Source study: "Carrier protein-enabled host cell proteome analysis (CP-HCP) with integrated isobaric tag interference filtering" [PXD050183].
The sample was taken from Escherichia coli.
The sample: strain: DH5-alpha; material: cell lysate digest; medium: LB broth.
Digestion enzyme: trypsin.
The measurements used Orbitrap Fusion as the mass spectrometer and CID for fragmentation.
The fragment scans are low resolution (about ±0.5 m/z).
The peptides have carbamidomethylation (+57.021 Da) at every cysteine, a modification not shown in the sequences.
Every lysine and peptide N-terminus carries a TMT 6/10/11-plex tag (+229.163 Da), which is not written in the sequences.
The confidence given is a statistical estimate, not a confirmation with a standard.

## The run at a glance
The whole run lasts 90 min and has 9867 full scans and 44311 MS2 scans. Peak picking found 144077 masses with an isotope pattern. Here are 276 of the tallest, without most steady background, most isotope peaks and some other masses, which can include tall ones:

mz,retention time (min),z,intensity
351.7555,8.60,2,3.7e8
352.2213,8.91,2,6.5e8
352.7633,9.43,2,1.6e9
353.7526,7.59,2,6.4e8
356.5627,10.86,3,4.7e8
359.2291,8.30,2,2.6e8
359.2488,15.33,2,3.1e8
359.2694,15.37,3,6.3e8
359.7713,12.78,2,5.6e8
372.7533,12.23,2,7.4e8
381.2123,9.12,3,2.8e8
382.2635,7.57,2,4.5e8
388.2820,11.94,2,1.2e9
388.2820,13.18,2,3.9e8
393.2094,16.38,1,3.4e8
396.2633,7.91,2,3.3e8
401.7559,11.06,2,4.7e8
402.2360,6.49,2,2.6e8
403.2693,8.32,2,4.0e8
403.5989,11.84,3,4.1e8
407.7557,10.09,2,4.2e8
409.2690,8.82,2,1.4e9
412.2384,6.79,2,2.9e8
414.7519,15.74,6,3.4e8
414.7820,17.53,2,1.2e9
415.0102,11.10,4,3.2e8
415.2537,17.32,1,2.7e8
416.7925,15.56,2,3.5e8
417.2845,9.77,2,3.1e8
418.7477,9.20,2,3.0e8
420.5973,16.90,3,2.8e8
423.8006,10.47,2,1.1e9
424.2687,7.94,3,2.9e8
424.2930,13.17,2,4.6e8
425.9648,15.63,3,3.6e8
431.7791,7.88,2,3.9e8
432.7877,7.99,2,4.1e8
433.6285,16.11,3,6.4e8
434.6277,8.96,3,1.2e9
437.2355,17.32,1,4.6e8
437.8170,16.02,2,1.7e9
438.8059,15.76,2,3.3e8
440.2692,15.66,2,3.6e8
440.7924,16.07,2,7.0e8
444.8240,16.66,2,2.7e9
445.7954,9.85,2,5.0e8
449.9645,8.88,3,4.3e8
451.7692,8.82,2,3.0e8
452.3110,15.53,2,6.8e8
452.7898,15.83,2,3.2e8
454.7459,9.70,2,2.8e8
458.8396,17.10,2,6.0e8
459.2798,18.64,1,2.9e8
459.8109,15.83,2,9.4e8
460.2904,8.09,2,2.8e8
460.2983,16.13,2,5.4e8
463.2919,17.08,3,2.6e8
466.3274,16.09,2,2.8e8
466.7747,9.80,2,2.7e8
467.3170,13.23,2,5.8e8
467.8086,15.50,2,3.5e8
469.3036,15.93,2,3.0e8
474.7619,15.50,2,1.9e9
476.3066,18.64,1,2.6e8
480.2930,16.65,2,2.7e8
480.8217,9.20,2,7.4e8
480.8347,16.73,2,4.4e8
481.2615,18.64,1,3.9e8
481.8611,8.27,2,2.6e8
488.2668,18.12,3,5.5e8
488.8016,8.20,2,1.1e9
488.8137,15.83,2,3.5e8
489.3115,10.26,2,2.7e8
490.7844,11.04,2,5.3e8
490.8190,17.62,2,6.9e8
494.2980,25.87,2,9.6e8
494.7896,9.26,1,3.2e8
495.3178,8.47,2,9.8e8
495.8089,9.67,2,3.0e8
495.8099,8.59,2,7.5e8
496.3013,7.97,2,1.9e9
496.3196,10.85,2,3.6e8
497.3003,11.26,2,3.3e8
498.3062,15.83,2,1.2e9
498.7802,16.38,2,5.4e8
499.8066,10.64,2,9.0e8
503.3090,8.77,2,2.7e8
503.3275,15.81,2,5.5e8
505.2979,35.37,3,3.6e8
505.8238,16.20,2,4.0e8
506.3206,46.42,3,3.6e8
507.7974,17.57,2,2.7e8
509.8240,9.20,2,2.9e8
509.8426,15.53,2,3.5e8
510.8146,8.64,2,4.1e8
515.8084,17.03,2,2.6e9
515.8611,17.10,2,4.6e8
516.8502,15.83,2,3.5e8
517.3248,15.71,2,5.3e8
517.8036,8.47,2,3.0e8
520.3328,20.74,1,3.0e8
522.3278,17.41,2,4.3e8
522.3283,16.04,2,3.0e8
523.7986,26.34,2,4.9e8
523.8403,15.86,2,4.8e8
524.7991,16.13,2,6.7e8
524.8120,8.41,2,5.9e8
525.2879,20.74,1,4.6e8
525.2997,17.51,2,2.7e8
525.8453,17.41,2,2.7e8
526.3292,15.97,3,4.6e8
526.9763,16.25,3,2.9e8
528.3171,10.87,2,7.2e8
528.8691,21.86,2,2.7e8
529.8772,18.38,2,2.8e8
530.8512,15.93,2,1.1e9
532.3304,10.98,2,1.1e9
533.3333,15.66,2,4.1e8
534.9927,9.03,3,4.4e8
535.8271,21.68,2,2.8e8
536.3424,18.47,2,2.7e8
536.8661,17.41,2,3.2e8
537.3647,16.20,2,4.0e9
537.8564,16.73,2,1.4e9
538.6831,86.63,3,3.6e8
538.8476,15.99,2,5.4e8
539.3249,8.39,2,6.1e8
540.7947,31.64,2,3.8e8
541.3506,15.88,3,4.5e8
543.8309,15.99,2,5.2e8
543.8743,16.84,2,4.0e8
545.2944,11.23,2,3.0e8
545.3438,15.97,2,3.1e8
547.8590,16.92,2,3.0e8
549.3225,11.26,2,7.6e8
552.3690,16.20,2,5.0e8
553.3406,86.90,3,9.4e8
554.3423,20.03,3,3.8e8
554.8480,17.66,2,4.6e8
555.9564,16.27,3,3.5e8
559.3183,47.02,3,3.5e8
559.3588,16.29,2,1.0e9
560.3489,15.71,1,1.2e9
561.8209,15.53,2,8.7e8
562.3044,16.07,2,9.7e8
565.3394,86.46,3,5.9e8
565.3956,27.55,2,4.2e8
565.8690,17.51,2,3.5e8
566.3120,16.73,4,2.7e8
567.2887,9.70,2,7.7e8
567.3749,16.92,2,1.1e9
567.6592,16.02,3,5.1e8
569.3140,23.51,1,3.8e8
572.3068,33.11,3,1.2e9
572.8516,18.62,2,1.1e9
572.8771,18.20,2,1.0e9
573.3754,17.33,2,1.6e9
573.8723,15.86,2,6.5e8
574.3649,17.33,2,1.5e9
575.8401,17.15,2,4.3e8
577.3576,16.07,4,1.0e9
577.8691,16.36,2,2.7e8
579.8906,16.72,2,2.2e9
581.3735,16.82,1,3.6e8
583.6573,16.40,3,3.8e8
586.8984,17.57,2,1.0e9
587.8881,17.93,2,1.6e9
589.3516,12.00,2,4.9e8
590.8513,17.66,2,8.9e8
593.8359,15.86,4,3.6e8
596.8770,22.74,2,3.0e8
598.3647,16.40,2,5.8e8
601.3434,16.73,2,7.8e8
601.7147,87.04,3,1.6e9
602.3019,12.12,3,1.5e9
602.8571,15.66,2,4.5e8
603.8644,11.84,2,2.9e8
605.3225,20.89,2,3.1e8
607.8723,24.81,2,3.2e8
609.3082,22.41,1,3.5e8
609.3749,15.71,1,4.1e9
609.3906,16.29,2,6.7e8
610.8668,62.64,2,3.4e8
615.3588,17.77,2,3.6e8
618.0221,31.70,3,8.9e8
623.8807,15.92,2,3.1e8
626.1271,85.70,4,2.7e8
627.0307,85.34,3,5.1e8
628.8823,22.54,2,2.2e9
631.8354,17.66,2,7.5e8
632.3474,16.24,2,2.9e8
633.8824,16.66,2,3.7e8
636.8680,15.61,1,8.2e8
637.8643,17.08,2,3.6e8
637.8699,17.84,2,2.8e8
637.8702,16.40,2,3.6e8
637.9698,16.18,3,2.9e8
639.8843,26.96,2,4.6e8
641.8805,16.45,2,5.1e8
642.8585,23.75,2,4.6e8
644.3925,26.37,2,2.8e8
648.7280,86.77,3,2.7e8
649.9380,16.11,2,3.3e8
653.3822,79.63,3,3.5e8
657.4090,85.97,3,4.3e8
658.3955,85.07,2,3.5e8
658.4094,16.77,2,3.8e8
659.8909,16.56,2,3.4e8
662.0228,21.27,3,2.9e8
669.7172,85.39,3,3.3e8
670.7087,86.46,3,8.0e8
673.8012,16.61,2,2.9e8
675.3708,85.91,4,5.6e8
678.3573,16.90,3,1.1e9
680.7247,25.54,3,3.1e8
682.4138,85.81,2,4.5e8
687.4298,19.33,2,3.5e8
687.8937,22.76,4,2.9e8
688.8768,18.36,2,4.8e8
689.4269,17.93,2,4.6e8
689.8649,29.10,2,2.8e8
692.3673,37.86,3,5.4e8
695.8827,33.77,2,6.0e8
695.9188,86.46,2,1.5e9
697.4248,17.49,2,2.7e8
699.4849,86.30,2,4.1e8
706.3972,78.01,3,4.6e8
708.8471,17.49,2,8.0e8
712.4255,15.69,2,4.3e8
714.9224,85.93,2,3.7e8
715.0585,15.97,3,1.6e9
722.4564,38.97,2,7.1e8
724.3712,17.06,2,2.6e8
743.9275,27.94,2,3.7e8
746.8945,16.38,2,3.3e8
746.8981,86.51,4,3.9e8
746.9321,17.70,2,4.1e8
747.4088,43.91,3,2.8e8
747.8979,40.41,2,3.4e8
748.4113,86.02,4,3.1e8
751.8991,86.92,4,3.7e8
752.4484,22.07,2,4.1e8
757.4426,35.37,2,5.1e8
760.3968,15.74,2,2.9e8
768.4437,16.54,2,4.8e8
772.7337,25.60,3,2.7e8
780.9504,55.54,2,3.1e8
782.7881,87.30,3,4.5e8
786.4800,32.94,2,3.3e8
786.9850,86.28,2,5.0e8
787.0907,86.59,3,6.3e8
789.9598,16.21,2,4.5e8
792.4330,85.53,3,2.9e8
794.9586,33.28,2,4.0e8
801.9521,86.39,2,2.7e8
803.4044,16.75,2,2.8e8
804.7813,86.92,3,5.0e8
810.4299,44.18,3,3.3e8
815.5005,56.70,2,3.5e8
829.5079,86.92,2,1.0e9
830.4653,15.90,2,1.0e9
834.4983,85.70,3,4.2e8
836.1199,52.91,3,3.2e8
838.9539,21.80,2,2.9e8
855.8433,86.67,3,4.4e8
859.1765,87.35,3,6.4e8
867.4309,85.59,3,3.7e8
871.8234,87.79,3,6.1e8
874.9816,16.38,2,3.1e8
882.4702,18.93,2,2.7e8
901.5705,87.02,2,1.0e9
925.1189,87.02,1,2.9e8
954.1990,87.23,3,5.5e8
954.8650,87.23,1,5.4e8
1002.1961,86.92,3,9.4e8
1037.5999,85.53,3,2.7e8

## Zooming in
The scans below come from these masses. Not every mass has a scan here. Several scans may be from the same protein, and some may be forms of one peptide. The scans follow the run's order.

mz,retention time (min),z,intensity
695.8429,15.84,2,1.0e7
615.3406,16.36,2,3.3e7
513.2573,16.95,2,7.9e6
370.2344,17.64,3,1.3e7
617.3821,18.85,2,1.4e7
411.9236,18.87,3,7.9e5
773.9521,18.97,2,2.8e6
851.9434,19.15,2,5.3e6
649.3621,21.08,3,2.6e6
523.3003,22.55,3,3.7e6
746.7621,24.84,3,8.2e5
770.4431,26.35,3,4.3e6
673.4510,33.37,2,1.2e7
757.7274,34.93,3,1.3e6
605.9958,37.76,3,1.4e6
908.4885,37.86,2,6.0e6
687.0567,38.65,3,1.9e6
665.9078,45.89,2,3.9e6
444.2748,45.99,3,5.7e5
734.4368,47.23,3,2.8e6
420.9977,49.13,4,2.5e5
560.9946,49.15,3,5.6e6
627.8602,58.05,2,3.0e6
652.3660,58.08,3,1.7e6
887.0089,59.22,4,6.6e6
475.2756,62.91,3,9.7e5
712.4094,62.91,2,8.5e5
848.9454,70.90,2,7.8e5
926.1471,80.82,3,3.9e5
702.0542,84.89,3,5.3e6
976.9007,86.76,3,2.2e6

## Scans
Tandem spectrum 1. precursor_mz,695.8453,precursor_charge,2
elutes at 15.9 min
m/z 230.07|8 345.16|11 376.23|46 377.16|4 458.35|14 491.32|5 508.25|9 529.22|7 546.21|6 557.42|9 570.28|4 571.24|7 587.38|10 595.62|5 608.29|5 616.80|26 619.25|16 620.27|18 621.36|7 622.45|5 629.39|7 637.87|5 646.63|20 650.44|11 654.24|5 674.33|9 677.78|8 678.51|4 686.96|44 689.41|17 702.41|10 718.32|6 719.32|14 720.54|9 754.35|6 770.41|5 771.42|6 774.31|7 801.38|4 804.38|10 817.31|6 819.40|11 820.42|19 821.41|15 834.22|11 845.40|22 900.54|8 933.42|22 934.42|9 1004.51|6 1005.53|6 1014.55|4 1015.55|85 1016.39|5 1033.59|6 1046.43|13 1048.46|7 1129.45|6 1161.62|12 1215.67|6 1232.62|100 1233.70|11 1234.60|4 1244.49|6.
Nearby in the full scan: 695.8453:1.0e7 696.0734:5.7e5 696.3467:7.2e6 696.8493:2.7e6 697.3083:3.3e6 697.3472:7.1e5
Best candidate: DIVCGAPNCR - very high
Peak labels: [(345.16, "b1"), (458.35, "b2"), (546.21, "y4"), (557.42, "b3"), (674.33, "y6"), (686.96, "precursor-H2O++"), (689.41, "a4"), (774.31, "b5"), (817.31, "y7-NH3"), (834.22, "y7"), (845.40, "b6"), (933.42, "y8"), (934.42, "y8 13C"), (1046.43, "y9")]

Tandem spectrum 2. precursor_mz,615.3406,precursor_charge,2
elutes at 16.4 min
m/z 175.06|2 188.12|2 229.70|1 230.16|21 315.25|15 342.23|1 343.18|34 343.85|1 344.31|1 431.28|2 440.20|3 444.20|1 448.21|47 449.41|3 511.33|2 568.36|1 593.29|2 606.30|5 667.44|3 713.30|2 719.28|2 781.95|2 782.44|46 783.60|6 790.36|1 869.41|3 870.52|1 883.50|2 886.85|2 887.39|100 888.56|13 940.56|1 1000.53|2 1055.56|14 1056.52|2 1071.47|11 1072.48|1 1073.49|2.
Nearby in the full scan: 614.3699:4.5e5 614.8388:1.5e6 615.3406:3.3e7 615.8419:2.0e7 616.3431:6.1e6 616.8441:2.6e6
Best candidate: IPAGVDTGDR - very high
Peak labels: [(175.06, "y1"), (315.25, "a1"), (343.18, "b1"), (440.20, "b2"), (448.21, "y4"), (449.41, "y4 13C"), (511.33, "b3"), (606.30, "precursor-H2O++"), (667.44, "b5"), (782.44, "b6"), (783.60, "b6 13C"), (869.41, "y9-H2O"), (870.52, "y9-H2O 13C"), (883.50, "b7"), (887.39, "y9"), (888.56, "y9 13C"), (940.56, "b8"), (1055.56, "b9"), (1056.52, "b9 13C")]

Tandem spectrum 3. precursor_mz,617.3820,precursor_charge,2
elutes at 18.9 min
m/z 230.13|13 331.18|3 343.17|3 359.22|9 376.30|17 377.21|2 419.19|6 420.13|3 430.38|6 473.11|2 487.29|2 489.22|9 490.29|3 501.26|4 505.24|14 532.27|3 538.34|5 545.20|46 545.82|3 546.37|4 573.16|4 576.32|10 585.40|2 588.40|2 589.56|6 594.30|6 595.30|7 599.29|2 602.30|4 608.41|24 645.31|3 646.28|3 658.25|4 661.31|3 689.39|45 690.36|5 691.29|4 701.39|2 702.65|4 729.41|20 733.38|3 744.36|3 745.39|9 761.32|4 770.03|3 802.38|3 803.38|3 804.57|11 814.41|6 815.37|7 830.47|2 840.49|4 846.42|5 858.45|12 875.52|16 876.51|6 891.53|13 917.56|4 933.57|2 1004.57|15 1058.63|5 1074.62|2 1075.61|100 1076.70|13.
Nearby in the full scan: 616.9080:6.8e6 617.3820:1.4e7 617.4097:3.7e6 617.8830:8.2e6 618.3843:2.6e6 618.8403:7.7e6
Best candidate: EADLSLK - high
Peak labels: [(331.18, "a1"), (359.22, "b1"), (376.30, "y1"), (377.21, "y1 13C"), (489.22, "y2"), (490.29, "y2 13C"), (545.20, "b3"), (576.32, "y3"), (608.41, "precursor-H2O++"), (658.25, "b4"), (689.39, "y4"), (690.36, "y4 13C"), (745.39, "b5"), (804.57, "y5"), (830.47, "a6"), (840.49, "b6-H2O"), (858.45, "b6"), (875.52, "y6"), (876.51, "y6 13C")]

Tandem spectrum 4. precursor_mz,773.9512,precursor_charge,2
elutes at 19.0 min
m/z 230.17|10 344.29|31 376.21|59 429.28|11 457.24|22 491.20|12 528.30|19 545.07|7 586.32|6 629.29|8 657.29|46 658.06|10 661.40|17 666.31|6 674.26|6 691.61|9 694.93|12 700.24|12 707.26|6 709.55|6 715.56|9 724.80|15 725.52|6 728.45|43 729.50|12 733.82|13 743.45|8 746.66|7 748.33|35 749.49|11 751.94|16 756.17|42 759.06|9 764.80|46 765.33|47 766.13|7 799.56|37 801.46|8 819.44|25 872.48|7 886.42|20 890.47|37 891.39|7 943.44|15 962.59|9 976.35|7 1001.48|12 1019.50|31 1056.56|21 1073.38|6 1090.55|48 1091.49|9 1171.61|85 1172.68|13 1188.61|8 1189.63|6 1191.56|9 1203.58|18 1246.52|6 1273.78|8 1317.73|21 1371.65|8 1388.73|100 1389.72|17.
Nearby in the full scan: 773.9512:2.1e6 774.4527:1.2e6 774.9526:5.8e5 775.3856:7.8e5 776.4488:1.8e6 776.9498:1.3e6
Best candidate: NIAEAASGIDK - very high
Peak labels: [(344.29, "b1"), (376.21, "y1"), (429.28, "a2"), (457.24, "b2"), (491.20, "y2"), (528.30, "b3"), (586.32, "y3-H2O"), (629.29, "a4"), (657.29, "b4"), (661.40, "y4"), (728.45, "b5"), (729.50, "b5 13C"), (748.33, "y5"), (749.49, "y5 13C"), (765.33, "precursor-H2O++"), (799.56, "b6"), (801.46, "y6-H2O"), (819.44, "y6"), (872.48, "y7-H2O"), (886.42, "b7"), (890.47, "y7"), (891.39, "y7 13C"), (943.44, "b8"), (1001.48, "y8-H2O"), (1019.50, "y8"), (1056.56, "b9"), (1073.38, "y9-NH3"), (1090.55, "y9"), (1091.49, "y9 13C"), (1171.61, "b10"), (1172.68, "b10 13C"), (1203.58, "y10")]

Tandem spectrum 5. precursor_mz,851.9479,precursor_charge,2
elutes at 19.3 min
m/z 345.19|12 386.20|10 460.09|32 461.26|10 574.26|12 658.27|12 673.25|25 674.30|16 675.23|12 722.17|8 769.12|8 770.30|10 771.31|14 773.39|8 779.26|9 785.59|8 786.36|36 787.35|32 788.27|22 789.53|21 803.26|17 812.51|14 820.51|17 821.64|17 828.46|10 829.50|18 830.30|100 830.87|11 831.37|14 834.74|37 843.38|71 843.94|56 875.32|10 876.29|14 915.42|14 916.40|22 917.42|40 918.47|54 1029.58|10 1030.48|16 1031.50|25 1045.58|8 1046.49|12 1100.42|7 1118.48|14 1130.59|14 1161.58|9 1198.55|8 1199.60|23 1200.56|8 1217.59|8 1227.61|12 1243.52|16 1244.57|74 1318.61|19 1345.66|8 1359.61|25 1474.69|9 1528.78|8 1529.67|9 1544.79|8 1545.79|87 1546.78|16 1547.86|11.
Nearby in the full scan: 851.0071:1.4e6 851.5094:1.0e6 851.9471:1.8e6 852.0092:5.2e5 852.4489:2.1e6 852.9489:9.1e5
Best candidate: DDNTIEISVTPNR - very high
Peak labels: [(345.19, "b1"), (386.20, "y3"), (460.09, "b2"), (461.26, "b2 13C"), (574.26, "b3"), (658.27, "b4-NH3"), (673.25, "y6"), (675.23, "b4"), (770.30, "b5-H2O"), (771.31, "b5-NH3"), (786.36, "y7"), (788.27, "b5"), (915.42, "y8"), (917.42, "b6"), (1030.48, "b7"), (1100.42, "b8-NH3"), (1198.55, "b9-H2O"), (1243.52, "y11"), (1528.78, "b12"), (1529.67, "b12 13C")]

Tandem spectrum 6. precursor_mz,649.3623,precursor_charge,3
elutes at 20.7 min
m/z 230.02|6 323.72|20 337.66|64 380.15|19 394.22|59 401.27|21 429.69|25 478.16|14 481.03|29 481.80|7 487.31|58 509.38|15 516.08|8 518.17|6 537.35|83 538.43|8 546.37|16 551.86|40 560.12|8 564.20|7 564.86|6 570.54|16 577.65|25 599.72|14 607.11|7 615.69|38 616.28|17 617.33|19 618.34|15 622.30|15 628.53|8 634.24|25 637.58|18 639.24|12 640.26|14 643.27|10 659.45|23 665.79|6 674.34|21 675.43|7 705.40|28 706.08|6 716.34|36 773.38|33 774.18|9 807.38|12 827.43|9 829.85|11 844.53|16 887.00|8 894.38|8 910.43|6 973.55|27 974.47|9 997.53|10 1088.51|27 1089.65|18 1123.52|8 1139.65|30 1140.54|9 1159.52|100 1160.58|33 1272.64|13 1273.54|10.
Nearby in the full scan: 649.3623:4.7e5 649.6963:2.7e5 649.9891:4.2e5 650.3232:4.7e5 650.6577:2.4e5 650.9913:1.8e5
Best candidate: IGHHIADEQVTDILR - very high
Peak labels: [(337.66, "b4++"), (394.22, "b5++"), (401.27, "y3"), (429.69, "b6++"), (487.31, "y8++ or b7++"), (509.38, "a3"), (537.35, "b3"), (538.43, "b3 13C"), (551.86, "b8++"), (615.69, "b9++"), (617.33, "y5"), (665.79, "b10++"), (674.34, "b4"), (675.43, "b4 13C"), (705.40, "y12++"), (716.34, "y6"), (773.38, "b12++"), (827.43, "y7-NH3"), (829.85, "b13++"), (844.53, "y7"), (973.55, "y8 or b7"), (1088.51, "y9"), (1089.65, "y9 13C"), (1159.52, "y10"), (1160.58, "y10 13C"), (1272.64, "y11"), (1273.54, "y11 13C")]

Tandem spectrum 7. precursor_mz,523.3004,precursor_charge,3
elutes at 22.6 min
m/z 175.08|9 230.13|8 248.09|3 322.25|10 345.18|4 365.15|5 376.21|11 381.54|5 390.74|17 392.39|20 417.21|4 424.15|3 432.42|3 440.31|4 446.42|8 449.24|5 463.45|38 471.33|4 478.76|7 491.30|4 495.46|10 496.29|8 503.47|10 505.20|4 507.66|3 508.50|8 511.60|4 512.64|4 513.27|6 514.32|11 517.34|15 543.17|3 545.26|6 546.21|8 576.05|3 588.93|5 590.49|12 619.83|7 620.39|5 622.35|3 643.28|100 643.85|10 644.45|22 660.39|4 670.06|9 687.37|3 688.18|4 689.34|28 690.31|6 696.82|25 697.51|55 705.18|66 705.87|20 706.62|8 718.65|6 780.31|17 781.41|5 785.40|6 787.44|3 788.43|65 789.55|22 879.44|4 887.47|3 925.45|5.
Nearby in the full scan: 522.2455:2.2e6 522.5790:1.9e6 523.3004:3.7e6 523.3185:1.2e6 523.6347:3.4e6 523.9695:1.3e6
Best candidate: GFVGVVHPELER - very high
Peak labels: [(175.08, "y1"), (322.25, "y5++"), (390.74, "y6++"), (417.21, "y3"), (440.31, "y7++"), (463.45, "b7++"), (505.20, "a3"), (517.34, "precursor-H2O+++"), (546.21, "y4"), (643.28, "y5"), (689.34, "b5"), (690.31, "b5 13C"), (697.51, "b11++"), (780.31, "y6"), (781.41, "y6 13C"), (788.43, "b6"), (789.55, "b6 13C"), (879.44, "y7"), (925.45, "b7")]

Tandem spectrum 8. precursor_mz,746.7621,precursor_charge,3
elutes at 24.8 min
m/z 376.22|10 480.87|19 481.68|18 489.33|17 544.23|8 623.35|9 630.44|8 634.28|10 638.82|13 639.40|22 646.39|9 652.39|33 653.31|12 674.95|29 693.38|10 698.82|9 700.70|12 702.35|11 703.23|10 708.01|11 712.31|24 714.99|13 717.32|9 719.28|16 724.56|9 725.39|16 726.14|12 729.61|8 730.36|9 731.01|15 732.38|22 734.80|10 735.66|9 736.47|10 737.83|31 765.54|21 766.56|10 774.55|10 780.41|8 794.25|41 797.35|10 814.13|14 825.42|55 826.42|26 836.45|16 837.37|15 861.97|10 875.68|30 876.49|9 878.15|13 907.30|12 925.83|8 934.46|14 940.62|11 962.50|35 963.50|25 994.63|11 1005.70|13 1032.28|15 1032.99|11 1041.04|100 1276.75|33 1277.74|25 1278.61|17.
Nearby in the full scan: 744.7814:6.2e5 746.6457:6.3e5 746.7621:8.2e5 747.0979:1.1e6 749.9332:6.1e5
Best candidate: EANPALHPGQSAAIYLK - very high
Peak labels: [(376.22, "y1"), (489.33, "y2"), (544.23, "b3"), (638.82, "y10++"), (652.39, "y3"), (653.31, "y3 13C"), (702.35, "b12++"), (712.31, "b5"), (737.83, "b13++"), (765.54, "y4"), (766.56, "y4 13C"), (794.25, "b14++"), (825.42, "b6"), (826.42, "b6 13C"), (836.45, "y5"), (875.68, "b15++"), (934.46, "a7"), (940.62, "y16++"), (962.50, "b7"), (963.50, "b7 13C"), (994.63, "y7"), (1276.75, "y10"), (1277.74, "y10 13C")]

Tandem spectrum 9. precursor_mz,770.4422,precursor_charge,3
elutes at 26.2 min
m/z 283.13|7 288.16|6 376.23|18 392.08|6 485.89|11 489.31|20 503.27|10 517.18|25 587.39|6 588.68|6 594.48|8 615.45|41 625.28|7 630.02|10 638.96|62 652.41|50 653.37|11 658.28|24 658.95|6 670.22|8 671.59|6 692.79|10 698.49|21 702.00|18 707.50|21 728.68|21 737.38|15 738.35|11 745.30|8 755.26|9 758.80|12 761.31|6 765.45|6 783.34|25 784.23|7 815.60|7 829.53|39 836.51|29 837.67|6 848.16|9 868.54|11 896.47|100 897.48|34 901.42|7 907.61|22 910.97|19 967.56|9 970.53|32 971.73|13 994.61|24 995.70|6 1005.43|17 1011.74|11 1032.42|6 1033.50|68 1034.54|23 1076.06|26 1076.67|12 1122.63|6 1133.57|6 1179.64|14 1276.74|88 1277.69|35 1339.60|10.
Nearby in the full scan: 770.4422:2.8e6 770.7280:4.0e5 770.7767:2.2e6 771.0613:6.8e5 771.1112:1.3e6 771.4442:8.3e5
Against scan 8, this peptide measures about 71.04 Da heavier. Recurring here: scan 8's y1, y2, y3, y4, y5, y7, y10 and y10++. Moved by the same mass, divided by the ion's charge: that scan's b3 to 615.45 (b4 here), b5 to 783.34 (b6 here), b6 to 896.47 (b7 here), b7 to 1033.50 (b8 here), b12++ to 737.38 (b13++ here).
Best candidate: AEANPALHPGQSAAIYLK - very high
Peak labels: [(376.23, "y1"), (489.31, "y2"), (517.18, "b8++"), (587.39, "a4"), (594.48, "b10++"), (615.45, "b4"), (630.02, "y10-H2O++"), (638.96, "y10++"), (652.41, "y3"), (653.37, "y3 13C"), (658.28, "b11++"), (692.79, "b12-H2O++"), (698.49, "y11-H2O++"), (702.00, "b12++"), (707.50, "y11++"), (737.38, "b13++"), (765.45, "y4"), (783.34, "b6"), (784.23, "b6 13C"), (829.53, "b15++"), (836.51, "y5"), (837.67, "y5 13C"), (848.16, "y14++"), (896.47, "b7"), (897.48, "b7 13C"), (907.61, "y6"), (910.97, "b16++"), (967.56, "b17++"), (994.61, "y7"), (995.70, "y7 13C"), (1033.50, "b8"), (1034.54, "b8 13C"), (1122.63, "y8"), (1179.64, "y9"), (1276.74, "y10"), (1277.69, "y10 13C")]

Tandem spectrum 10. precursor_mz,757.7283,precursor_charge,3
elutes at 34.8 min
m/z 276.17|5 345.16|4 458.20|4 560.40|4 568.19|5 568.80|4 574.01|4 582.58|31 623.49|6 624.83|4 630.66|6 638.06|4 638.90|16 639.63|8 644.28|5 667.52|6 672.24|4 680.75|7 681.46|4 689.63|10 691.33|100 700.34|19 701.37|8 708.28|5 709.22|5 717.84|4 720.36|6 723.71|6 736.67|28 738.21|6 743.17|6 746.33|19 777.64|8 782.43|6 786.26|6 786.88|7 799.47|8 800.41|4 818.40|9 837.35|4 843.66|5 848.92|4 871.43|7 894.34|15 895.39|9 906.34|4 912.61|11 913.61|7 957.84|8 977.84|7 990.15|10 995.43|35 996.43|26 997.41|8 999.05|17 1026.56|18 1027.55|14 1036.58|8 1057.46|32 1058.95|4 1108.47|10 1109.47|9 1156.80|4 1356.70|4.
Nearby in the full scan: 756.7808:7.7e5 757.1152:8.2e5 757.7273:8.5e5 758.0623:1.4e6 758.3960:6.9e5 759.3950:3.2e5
Best candidate: QQVDVINHLTGEAMTETR - very high
Peak labels: [(276.17, "y2"), (458.20, "a2"), (582.58, "b8++"), (623.49, "y11++"), (638.90, "b9++ or y17+++"), (689.63, "b10++"), (691.33, "y6-NH3"), (700.34, "b4"), (701.37, "b4 13C"), (708.28, "y6"), (717.84, "b11++"), (736.67, "y13++"), (799.47, "b5"), (800.41, "b5 13C"), (818.40, "b13++"), (837.35, "y7"), (894.34, "y8"), (895.39, "y8 13C"), (912.61, "b6"), (913.61, "b6 13C"), (995.43, "y9"), (996.43, "y9 13C"), (1026.56, "b7"), (1027.55, "b7 13C"), (1108.47, "y10"), (1109.47, "y10 13C")]

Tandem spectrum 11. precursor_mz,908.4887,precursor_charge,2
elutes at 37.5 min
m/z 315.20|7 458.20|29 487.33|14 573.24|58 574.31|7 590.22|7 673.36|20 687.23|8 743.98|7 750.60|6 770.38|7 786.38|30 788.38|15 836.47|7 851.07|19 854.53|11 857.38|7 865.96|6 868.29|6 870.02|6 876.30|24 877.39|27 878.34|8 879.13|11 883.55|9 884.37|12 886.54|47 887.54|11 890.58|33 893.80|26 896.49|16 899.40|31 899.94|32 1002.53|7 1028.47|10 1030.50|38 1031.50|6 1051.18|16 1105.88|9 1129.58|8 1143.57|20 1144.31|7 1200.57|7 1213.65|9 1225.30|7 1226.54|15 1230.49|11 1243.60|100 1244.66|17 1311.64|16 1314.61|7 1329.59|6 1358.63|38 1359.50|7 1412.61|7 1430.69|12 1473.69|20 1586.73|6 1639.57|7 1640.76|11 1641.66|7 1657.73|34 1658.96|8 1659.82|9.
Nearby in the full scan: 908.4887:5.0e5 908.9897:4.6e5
Relative to scan 5, this peptide measures about 113.08 Da heavier. Shared peaks include scan 5's y6, y7 and y11. Shifted by that mass: scan 5's b1 to 458.20 (b2 here), b2 to 573.24 (b3 here), b3 to 687.23 (b4 here), b4 to 788.38 (b5 here), b6 to 1030.50 (b7 here).
Best candidate: LDDNTIEISVTPNR - very high
Peak labels: [(315.20, "a1"), (458.20, "b2"), (487.33, "y4"), (573.24, "b3"), (574.31, "b3 13C"), (673.36, "y6"), (687.23, "b4"), (770.38, "b5-H2O"), (786.38, "y7"), (788.38, "b5"), (883.55, "b6-H2O"), (884.37, "b6-NH3"), (899.40, "precursor-H2O++"), (1002.53, "a7"), (1028.47, "y9"), (1030.50, "b7"), (1031.50, "b7 13C"), (1129.58, "y10"), (1143.57, "b8"), (1213.65, "b9-NH3"), (1226.54, "y11-NH3"), (1230.49, "b9"), (1243.60, "y11"), (1244.66, "y11 13C"), (1311.64, "b10-H2O"), (1329.59, "b10"), (1358.63, "y12"), (1359.50, "y12 13C"), (1412.61, "b11-H2O"), (1430.69, "b11"), (1473.69, "y13")]

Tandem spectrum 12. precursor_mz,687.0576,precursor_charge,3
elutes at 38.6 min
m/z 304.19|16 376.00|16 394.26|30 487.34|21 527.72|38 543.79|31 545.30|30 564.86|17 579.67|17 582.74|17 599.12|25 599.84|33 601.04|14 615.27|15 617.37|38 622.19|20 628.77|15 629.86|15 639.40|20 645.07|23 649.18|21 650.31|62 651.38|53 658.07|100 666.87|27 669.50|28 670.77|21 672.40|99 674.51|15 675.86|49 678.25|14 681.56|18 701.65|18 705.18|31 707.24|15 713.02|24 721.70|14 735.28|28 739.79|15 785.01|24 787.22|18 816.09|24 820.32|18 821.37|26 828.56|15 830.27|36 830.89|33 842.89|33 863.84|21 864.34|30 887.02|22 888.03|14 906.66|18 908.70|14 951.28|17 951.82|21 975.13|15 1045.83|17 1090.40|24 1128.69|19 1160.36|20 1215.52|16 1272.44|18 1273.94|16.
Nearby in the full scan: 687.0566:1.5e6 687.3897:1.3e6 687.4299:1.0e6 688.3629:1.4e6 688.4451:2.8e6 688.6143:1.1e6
Compared with scan 6, this peptide measures about 113.09 Da heavier. The peaks in common include scan 6's y5 and y12++. Shifted by that mass, divided by the ion's charge: scan 6's b3 to 650.31 (b4 here), b4++ to 394.26 (b5++ here), b9++ to 672.40 (b10++ here), b12++ to 830.27 (b13++ here).
Best candidate: LIGHHIADEQVTDILR - high
Peak labels: [(394.26, "b5++"), (487.34, "y8++"), (543.79, "b8++"), (617.37, "y5"), (650.31, "b4"), (672.40, "b10++"), (705.18, "y12++"), (713.02, "b11-H2O++"), (830.27, "b13++"), (1215.52, "b9")]

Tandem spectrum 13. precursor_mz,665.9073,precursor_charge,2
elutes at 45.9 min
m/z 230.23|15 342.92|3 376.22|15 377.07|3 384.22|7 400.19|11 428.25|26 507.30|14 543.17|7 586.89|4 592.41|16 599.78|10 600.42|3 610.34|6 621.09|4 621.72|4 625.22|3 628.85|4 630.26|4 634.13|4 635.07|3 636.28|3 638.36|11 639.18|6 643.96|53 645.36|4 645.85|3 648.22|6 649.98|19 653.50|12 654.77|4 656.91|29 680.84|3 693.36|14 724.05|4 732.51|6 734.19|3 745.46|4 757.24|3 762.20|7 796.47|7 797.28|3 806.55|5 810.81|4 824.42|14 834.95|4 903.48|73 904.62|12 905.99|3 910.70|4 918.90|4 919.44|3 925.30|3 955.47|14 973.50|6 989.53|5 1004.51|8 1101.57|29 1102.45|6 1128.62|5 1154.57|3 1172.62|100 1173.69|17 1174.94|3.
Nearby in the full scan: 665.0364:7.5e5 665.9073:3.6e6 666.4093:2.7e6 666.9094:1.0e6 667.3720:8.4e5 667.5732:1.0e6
Best candidate: PTPLWMK - very high
Peak labels: [(376.22, "y1"), (377.07, "y1 13C"), (400.19, "a2"), (428.25, "b2"), (507.30, "y2 or b3-H2O"), (610.34, "a4"), (638.36, "b4"), (656.91, "precursor-H2O++"), (693.36, "y3"), (796.47, "a5"), (824.42, "b5"), (903.48, "y5"), (904.62, "y5 13C"), (955.47, "b6"), (1004.51, "y6")]

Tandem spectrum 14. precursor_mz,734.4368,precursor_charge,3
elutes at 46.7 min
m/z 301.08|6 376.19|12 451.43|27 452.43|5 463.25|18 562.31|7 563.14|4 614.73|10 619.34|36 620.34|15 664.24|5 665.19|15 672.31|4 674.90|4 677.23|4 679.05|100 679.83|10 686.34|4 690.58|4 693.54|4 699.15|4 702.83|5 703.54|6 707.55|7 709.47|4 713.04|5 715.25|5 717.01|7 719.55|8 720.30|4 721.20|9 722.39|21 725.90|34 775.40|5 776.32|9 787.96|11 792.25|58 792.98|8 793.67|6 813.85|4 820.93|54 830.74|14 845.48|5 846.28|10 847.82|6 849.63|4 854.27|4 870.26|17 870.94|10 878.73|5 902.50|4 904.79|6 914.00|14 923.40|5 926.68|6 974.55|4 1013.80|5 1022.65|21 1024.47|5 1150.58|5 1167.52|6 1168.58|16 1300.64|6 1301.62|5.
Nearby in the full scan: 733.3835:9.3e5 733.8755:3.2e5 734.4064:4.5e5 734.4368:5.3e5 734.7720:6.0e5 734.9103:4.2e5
Best candidate: AKQDYYEILGVSK - very high
Peak labels: [(301.08, "b1"), (376.19, "y1"), (451.43, "b4++"), (463.25, "y2"), (562.31, "y3"), (614.73, "b6++"), (619.34, "y4"), (620.34, "y4 13C"), (679.05, "b7++"), (792.25, "b9++"), (820.93, "b10++"), (845.48, "y6"), (870.26, "b11++"), (914.00, "b12++"), (974.55, "y7"), (1300.64, "y9"), (1301.62, "y9 13C")]

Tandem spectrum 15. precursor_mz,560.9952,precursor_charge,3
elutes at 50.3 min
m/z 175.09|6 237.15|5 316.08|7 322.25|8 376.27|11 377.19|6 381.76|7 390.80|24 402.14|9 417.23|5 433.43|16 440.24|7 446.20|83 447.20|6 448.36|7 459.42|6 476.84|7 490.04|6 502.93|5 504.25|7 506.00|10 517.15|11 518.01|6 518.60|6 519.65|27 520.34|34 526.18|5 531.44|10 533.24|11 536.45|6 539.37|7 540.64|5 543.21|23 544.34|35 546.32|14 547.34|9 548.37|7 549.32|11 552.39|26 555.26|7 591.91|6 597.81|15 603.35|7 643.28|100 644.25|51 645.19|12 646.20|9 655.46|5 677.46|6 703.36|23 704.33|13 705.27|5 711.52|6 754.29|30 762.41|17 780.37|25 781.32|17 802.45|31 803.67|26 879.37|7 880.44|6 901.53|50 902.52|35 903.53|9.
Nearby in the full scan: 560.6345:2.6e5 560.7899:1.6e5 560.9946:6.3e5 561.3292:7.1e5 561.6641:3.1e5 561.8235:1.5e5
Compared with scan 7, the neutral mass is about 113.08 Da heavier. Shared peaks include that scan's y3, y4, y5, y5++, y6, y6++, y7 and y7++. Moved by the same mass, divided by the ion's charge: that scan's b5 to 802.45 (b6 here), b6 to 901.53 (b7 here), b7++ to 519.65 (b8++ here), b11++ to 754.29 (b12++ here).
Best candidate: IGFVGVVHPELER - very high
Peak labels: [(175.09, "y1"), (322.25, "y5++"), (390.80, "y6++"), (402.14, "b6++"), (417.23, "y3"), (440.24, "y7++"), (519.65, "b8++"), (546.32, "y4"), (643.28, "y5"), (644.25, "y5 13C"), (703.36, "b5"), (704.33, "b5 13C"), (754.29, "b12++"), (780.37, "y6"), (802.45, "b6"), (879.37, "y7"), (901.53, "b7"), (902.52, "b7 13C")]

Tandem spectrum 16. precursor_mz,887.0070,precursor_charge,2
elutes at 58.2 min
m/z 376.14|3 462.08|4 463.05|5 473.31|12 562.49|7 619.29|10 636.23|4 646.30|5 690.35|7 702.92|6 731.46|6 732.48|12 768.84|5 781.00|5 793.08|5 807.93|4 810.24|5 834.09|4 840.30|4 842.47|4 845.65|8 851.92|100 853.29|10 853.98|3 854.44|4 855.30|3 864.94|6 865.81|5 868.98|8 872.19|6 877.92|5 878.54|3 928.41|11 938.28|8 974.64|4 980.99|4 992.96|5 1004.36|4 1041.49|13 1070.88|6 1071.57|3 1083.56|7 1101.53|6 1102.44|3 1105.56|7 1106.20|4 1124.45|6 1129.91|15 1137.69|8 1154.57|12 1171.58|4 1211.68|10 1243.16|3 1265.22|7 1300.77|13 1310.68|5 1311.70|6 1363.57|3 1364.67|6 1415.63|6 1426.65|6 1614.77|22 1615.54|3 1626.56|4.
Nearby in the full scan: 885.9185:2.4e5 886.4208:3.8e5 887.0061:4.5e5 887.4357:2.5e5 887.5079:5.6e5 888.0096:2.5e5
Compared with scan 14, the neutral mass is about 428.29 Da lighter. Recurring here: scan 14's y3, y6, y7 and y9.
Best candidate: QDYYEILGVSK - very high
Peak labels: [(473.31, "b2"), (562.49, "y3"), (619.29, "b3-NH3"), (636.23, "b3"), (732.48, "y5"), (845.65, "y6"), (928.41, "b5"), (974.64, "y7"), (1041.49, "b6"), (1137.69, "y8"), (1154.57, "b7"), (1211.68, "b8"), (1300.77, "y9"), (1310.68, "b9")]

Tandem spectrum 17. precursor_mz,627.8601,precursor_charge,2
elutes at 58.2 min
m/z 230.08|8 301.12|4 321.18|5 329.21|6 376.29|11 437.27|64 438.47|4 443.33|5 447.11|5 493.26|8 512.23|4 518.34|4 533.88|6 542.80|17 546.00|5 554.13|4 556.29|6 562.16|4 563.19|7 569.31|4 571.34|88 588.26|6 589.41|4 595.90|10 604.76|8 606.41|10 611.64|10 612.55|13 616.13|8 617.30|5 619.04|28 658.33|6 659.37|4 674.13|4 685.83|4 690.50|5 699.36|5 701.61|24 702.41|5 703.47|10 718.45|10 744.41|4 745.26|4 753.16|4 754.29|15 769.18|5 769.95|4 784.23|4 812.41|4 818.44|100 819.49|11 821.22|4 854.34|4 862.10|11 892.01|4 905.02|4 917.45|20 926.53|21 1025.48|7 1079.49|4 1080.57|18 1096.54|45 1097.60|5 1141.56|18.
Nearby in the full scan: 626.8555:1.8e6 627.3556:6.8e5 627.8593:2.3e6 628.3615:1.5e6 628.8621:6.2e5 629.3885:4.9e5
Best candidate: VNLFDVYR - very high
Peak labels: [(321.18, "y2-NH3"), (329.21, "b1"), (437.27, "y3"), (443.33, "b2"), (556.29, "b3"), (619.04, "precursor-H2O++"), (699.36, "y5"), (703.47, "b4"), (812.41, "y6"), (818.44, "b5"), (819.49, "b5 13C"), (917.45, "b6"), (926.53, "y7"), (1080.57, "b7")]

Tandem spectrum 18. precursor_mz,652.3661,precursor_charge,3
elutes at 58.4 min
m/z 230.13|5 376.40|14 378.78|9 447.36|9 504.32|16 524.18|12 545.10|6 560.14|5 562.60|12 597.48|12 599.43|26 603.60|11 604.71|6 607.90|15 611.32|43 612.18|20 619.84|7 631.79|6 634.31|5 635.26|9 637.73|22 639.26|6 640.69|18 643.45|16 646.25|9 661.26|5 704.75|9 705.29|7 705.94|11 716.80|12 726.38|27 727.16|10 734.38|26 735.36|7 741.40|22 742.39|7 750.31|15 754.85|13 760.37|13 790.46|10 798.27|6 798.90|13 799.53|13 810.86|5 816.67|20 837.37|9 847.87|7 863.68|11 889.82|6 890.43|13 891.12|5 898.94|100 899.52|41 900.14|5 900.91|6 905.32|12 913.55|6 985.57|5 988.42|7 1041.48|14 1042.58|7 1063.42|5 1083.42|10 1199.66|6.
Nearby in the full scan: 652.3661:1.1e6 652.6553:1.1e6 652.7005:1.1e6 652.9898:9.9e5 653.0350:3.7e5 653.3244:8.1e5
Best candidate: EGETLVLLDGTEAK and a sodium ion in place of a proton (+21.982 Da), position not fixed by the fragments - low
Peak labels: [(376.40, "y1"), (447.36, "y2"), (545.10, "b3"), (611.32, "b9++"), (646.25, "b4"), (705.94, "y11++"), (734.38, "y5"), (735.36, "y5 13C"), (741.40, "b5-H2O"), (742.39, "b5-H2O 13C"), (754.85, "b12++"), (798.90, "y13++")]

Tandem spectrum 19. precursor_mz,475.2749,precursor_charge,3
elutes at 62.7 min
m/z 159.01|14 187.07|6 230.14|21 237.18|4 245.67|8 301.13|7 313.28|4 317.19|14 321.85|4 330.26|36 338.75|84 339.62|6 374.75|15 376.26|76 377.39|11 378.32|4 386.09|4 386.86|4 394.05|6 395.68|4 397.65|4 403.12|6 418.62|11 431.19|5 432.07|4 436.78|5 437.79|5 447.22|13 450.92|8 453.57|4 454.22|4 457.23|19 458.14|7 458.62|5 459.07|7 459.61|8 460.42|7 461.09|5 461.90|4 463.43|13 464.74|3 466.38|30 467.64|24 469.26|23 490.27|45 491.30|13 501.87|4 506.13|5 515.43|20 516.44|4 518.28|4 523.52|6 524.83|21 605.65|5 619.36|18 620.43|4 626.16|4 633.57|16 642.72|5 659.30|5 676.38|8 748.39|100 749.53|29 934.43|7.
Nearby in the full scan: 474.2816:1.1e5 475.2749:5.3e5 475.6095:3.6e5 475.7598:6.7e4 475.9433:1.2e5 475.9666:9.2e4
Best candidate: FELEWNK - very high
Peak labels: [(159.01, "imm W"), (245.67, "y2++"), (338.75, "y3++"), (374.75, "b4++"), (376.26, "y1"), (377.39, "y1 13C"), (403.12, "y4++"), (450.92, "y5-H2O++"), (467.64, "b5++"), (469.26, "precursor-H2O+++"), (490.27, "y2"), (491.30, "y2 13C"), (515.43, "y6-H2O++"), (619.36, "b3"), (620.43, "b3 13C"), (676.38, "y3"), (748.39, "b4"), (749.53, "b4 13C"), (934.43, "b5")]

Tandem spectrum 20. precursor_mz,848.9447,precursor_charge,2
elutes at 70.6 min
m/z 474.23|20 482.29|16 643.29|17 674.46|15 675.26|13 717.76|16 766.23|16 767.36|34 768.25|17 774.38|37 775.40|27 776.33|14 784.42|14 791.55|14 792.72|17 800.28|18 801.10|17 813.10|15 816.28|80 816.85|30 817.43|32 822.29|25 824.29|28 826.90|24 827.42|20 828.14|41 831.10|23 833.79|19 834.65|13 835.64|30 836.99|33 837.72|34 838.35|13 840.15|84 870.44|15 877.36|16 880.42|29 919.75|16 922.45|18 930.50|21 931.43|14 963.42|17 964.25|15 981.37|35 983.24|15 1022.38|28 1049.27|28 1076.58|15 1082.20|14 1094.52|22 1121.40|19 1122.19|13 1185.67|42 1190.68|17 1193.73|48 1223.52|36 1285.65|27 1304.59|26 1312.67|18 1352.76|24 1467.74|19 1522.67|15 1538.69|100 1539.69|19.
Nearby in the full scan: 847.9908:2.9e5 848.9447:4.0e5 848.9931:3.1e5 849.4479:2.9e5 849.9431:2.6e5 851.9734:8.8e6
Best candidate: YNMELTLEEAVR - very high
Peak labels: [(474.23, "y4"), (767.36, "b4"), (768.25, "b4 13C"), (817.43, "y7"), (840.15, "precursor-H2O++"), (880.42, "b5"), (930.50, "y8"), (931.43, "y8 13C"), (963.42, "b6-H2O"), (981.37, "b6"), (1076.58, "b7-H2O"), (1094.52, "b7"), (1190.68, "y10"), (1223.52, "b8"), (1304.59, "y11"), (1352.76, "b9"), (1522.67, "b11")]

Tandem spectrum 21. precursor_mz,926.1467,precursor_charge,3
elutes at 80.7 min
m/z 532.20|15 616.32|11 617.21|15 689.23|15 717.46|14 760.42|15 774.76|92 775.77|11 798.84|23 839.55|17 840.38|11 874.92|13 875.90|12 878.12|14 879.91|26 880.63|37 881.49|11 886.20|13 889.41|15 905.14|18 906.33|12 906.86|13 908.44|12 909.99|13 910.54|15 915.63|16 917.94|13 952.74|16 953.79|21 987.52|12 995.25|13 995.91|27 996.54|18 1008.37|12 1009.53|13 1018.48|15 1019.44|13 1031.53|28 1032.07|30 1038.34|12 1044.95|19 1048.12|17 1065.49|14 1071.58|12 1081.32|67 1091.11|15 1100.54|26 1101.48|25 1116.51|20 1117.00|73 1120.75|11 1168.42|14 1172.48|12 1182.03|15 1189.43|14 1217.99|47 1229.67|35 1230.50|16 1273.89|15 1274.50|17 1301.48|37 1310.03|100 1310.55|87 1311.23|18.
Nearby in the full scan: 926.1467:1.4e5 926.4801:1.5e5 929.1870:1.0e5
Best candidate: LGCEVTEGKDEWQAVAPSWR - very high
Peak labels: [(616.32, "y5"), (689.23, "b4"), (774.76, "b10++"), (879.91, "y13++"), (889.41, "b6"), (995.25, "y15++"), (995.91, "b13++"), (1018.48, "b7"), (1031.53, "b14++"), (1081.32, "b15++"), (1100.54, "y9"), (1117.00, "b16++"), (1189.43, "y18++"), (1217.99, "y19++"), (1229.67, "y10"), (1230.50, "y10 13C"), (1301.48, "b19++")]

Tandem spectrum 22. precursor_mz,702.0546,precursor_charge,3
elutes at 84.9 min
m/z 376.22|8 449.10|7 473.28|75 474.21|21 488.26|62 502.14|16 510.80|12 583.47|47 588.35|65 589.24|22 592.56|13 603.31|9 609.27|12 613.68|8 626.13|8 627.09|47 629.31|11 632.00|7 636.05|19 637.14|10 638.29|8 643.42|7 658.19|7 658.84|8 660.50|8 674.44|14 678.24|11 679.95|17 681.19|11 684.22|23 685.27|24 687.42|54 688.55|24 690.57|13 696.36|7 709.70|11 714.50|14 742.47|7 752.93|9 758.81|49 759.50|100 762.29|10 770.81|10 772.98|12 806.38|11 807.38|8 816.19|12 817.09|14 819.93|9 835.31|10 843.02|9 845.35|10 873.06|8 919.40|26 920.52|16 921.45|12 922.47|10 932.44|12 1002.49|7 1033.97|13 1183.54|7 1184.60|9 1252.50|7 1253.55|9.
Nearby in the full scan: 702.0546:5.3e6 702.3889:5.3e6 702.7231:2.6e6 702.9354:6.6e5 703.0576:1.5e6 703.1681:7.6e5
Best candidate: GYQEVITYSFVDPK - very high
Peak labels: [(376.22, "y1"), (473.28, "y2"), (474.21, "y2 13C"), (510.80, "b7++"), (583.47, "b8-H2O++"), (588.35, "y3"), (589.24, "y3 13C"), (592.56, "b8++"), (627.09, "b9-H2O++"), (636.05, "b9++"), (687.42, "y4"), (688.55, "y4 13C"), (696.36, "precursor-H2O+++"), (709.70, "b10++"), (758.81, "b11++"), (806.38, "b5"), (919.40, "b6"), (920.52, "b6 13C"), (1002.49, "b7-H2O"), (1183.54, "b8"), (1252.50, "b9-H2O")]

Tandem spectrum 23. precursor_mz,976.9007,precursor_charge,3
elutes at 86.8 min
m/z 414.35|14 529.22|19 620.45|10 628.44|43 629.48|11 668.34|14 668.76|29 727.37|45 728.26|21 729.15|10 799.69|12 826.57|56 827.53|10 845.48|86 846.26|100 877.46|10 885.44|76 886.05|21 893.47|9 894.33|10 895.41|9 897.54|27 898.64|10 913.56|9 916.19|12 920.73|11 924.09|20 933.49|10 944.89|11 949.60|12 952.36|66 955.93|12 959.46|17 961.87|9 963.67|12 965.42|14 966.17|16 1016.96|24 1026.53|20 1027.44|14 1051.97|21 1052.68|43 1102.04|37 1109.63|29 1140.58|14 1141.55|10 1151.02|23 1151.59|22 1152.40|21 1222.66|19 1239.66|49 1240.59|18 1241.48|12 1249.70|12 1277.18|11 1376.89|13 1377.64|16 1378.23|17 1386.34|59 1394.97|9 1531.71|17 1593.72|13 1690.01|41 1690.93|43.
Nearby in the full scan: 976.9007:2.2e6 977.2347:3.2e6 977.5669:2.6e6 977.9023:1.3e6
Best candidate: DIAVVVAENVPAADILSECKK - very high
Peak labels: [(529.22, "b3"), (620.45, "b10++"), (628.44, "b4"), (629.48, "b4 13C"), (668.76, "b11++ or y7++"), (727.37, "b5"), (728.26, "b5 13C"), (826.57, "b6"), (827.53, "b6 13C"), (845.48, "y11++"), (893.47, "y3"), (897.54, "b7"), (898.64, "b7 13C"), (952.36, "y13++"), (1016.96, "y14++"), (1026.53, "b8"), (1027.44, "b8 13C"), (1051.97, "y15++"), (1102.04, "y16++"), (1109.63, "y5"), (1140.58, "b9"), (1141.55, "b9 13C"), (1151.02, "y17++"), (1222.66, "y6"), (1239.66, "b10"), (1240.59, "b10 13C"), (1277.18, "b20++"), (1593.72, "b14"), (1690.01, "y11"), (1690.93, "y11 13C")]

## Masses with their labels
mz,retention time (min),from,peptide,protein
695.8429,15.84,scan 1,DIVCGAPNCR,pheT
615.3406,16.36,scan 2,IPAGVDTGDR,dnaJ
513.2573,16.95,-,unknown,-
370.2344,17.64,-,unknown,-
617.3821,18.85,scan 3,EADLSLK,pheT
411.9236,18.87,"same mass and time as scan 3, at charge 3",EADLSLK,pheT
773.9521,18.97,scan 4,NIAEAASGIDK,elbB
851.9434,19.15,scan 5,DDNTIEISVTPNR,pheT
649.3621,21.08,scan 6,IGHHIADEQVTDILR,pheT
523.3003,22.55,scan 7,GFVGVVHPELER,pheT
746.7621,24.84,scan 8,EANPALHPGQSAAIYLK,pheT
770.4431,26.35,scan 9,AEANPALHPGQSAAIYLK,pheT
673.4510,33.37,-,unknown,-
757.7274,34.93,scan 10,QQVDVINHLTGEAMTETR,elbB
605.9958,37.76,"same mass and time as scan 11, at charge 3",LDDNTIEISVTPNR,pheT
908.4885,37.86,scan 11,LDDNTIEISVTPNR,pheT
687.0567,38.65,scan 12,LIGHHIADEQVTDILR,pheT
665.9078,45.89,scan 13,PTPLWMK,pheT
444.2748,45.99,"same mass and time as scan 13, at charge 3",PTPLWMK,pheT
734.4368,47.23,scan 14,AKQDYYEILGVSK,dnaJ
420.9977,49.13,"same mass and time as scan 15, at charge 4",IGFVGVVHPELER,pheT
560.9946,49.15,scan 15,IGFVGVVHPELER,pheT
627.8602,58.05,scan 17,VNLFDVYR,pheT
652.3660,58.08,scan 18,"EGETLVLLDGTEAK plus a sodium ion in place of a proton (+21.982 Da), site not determined (only a guess)","pheT, if the peptide is right"
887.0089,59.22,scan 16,QDYYEILGVSK,dnaJ
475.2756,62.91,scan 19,FELEWNK,pheT
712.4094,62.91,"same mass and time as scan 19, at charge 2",FELEWNK,pheT
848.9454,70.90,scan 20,YNMELTLEEAVR,dnaJ
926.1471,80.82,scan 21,LGCEVTEGKDEWQAVAPSWR,pheT
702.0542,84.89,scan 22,GYQEVITYSFVDPK,pheT
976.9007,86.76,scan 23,DIAVVVAENVPAADILSECKK,pheT

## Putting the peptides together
- Scans 1, 3, 5, 6, 7, 8, 9, 11, 12, 13, 15, 17, 19, 21, 22 and 23: 16 peptides of Phenylalanine--tRNA ligase beta subunit (pheT, P07395). These scans cover residues 76-85, 153-166, 229-235, 416-431, 433-452, 490-496, 506-519, 638-655, 659-671, 682-688, 709-729 and 738-745 of its 795 residues. Scan 18 may belong here too.
- Scans 2, 14, 16 and 20: 4 peptides of Chaperone protein DnaJ (dnaJ, Q8XA65). These scans cover residues 2-14, 119-130 and 216-225 of its 376 residues.
- Scans 4 and 10: 2 peptides of Glyoxalase ElbB (elbB, P0ABU5). These scans cover residues 44-61 and 197-207 of its 217 residues.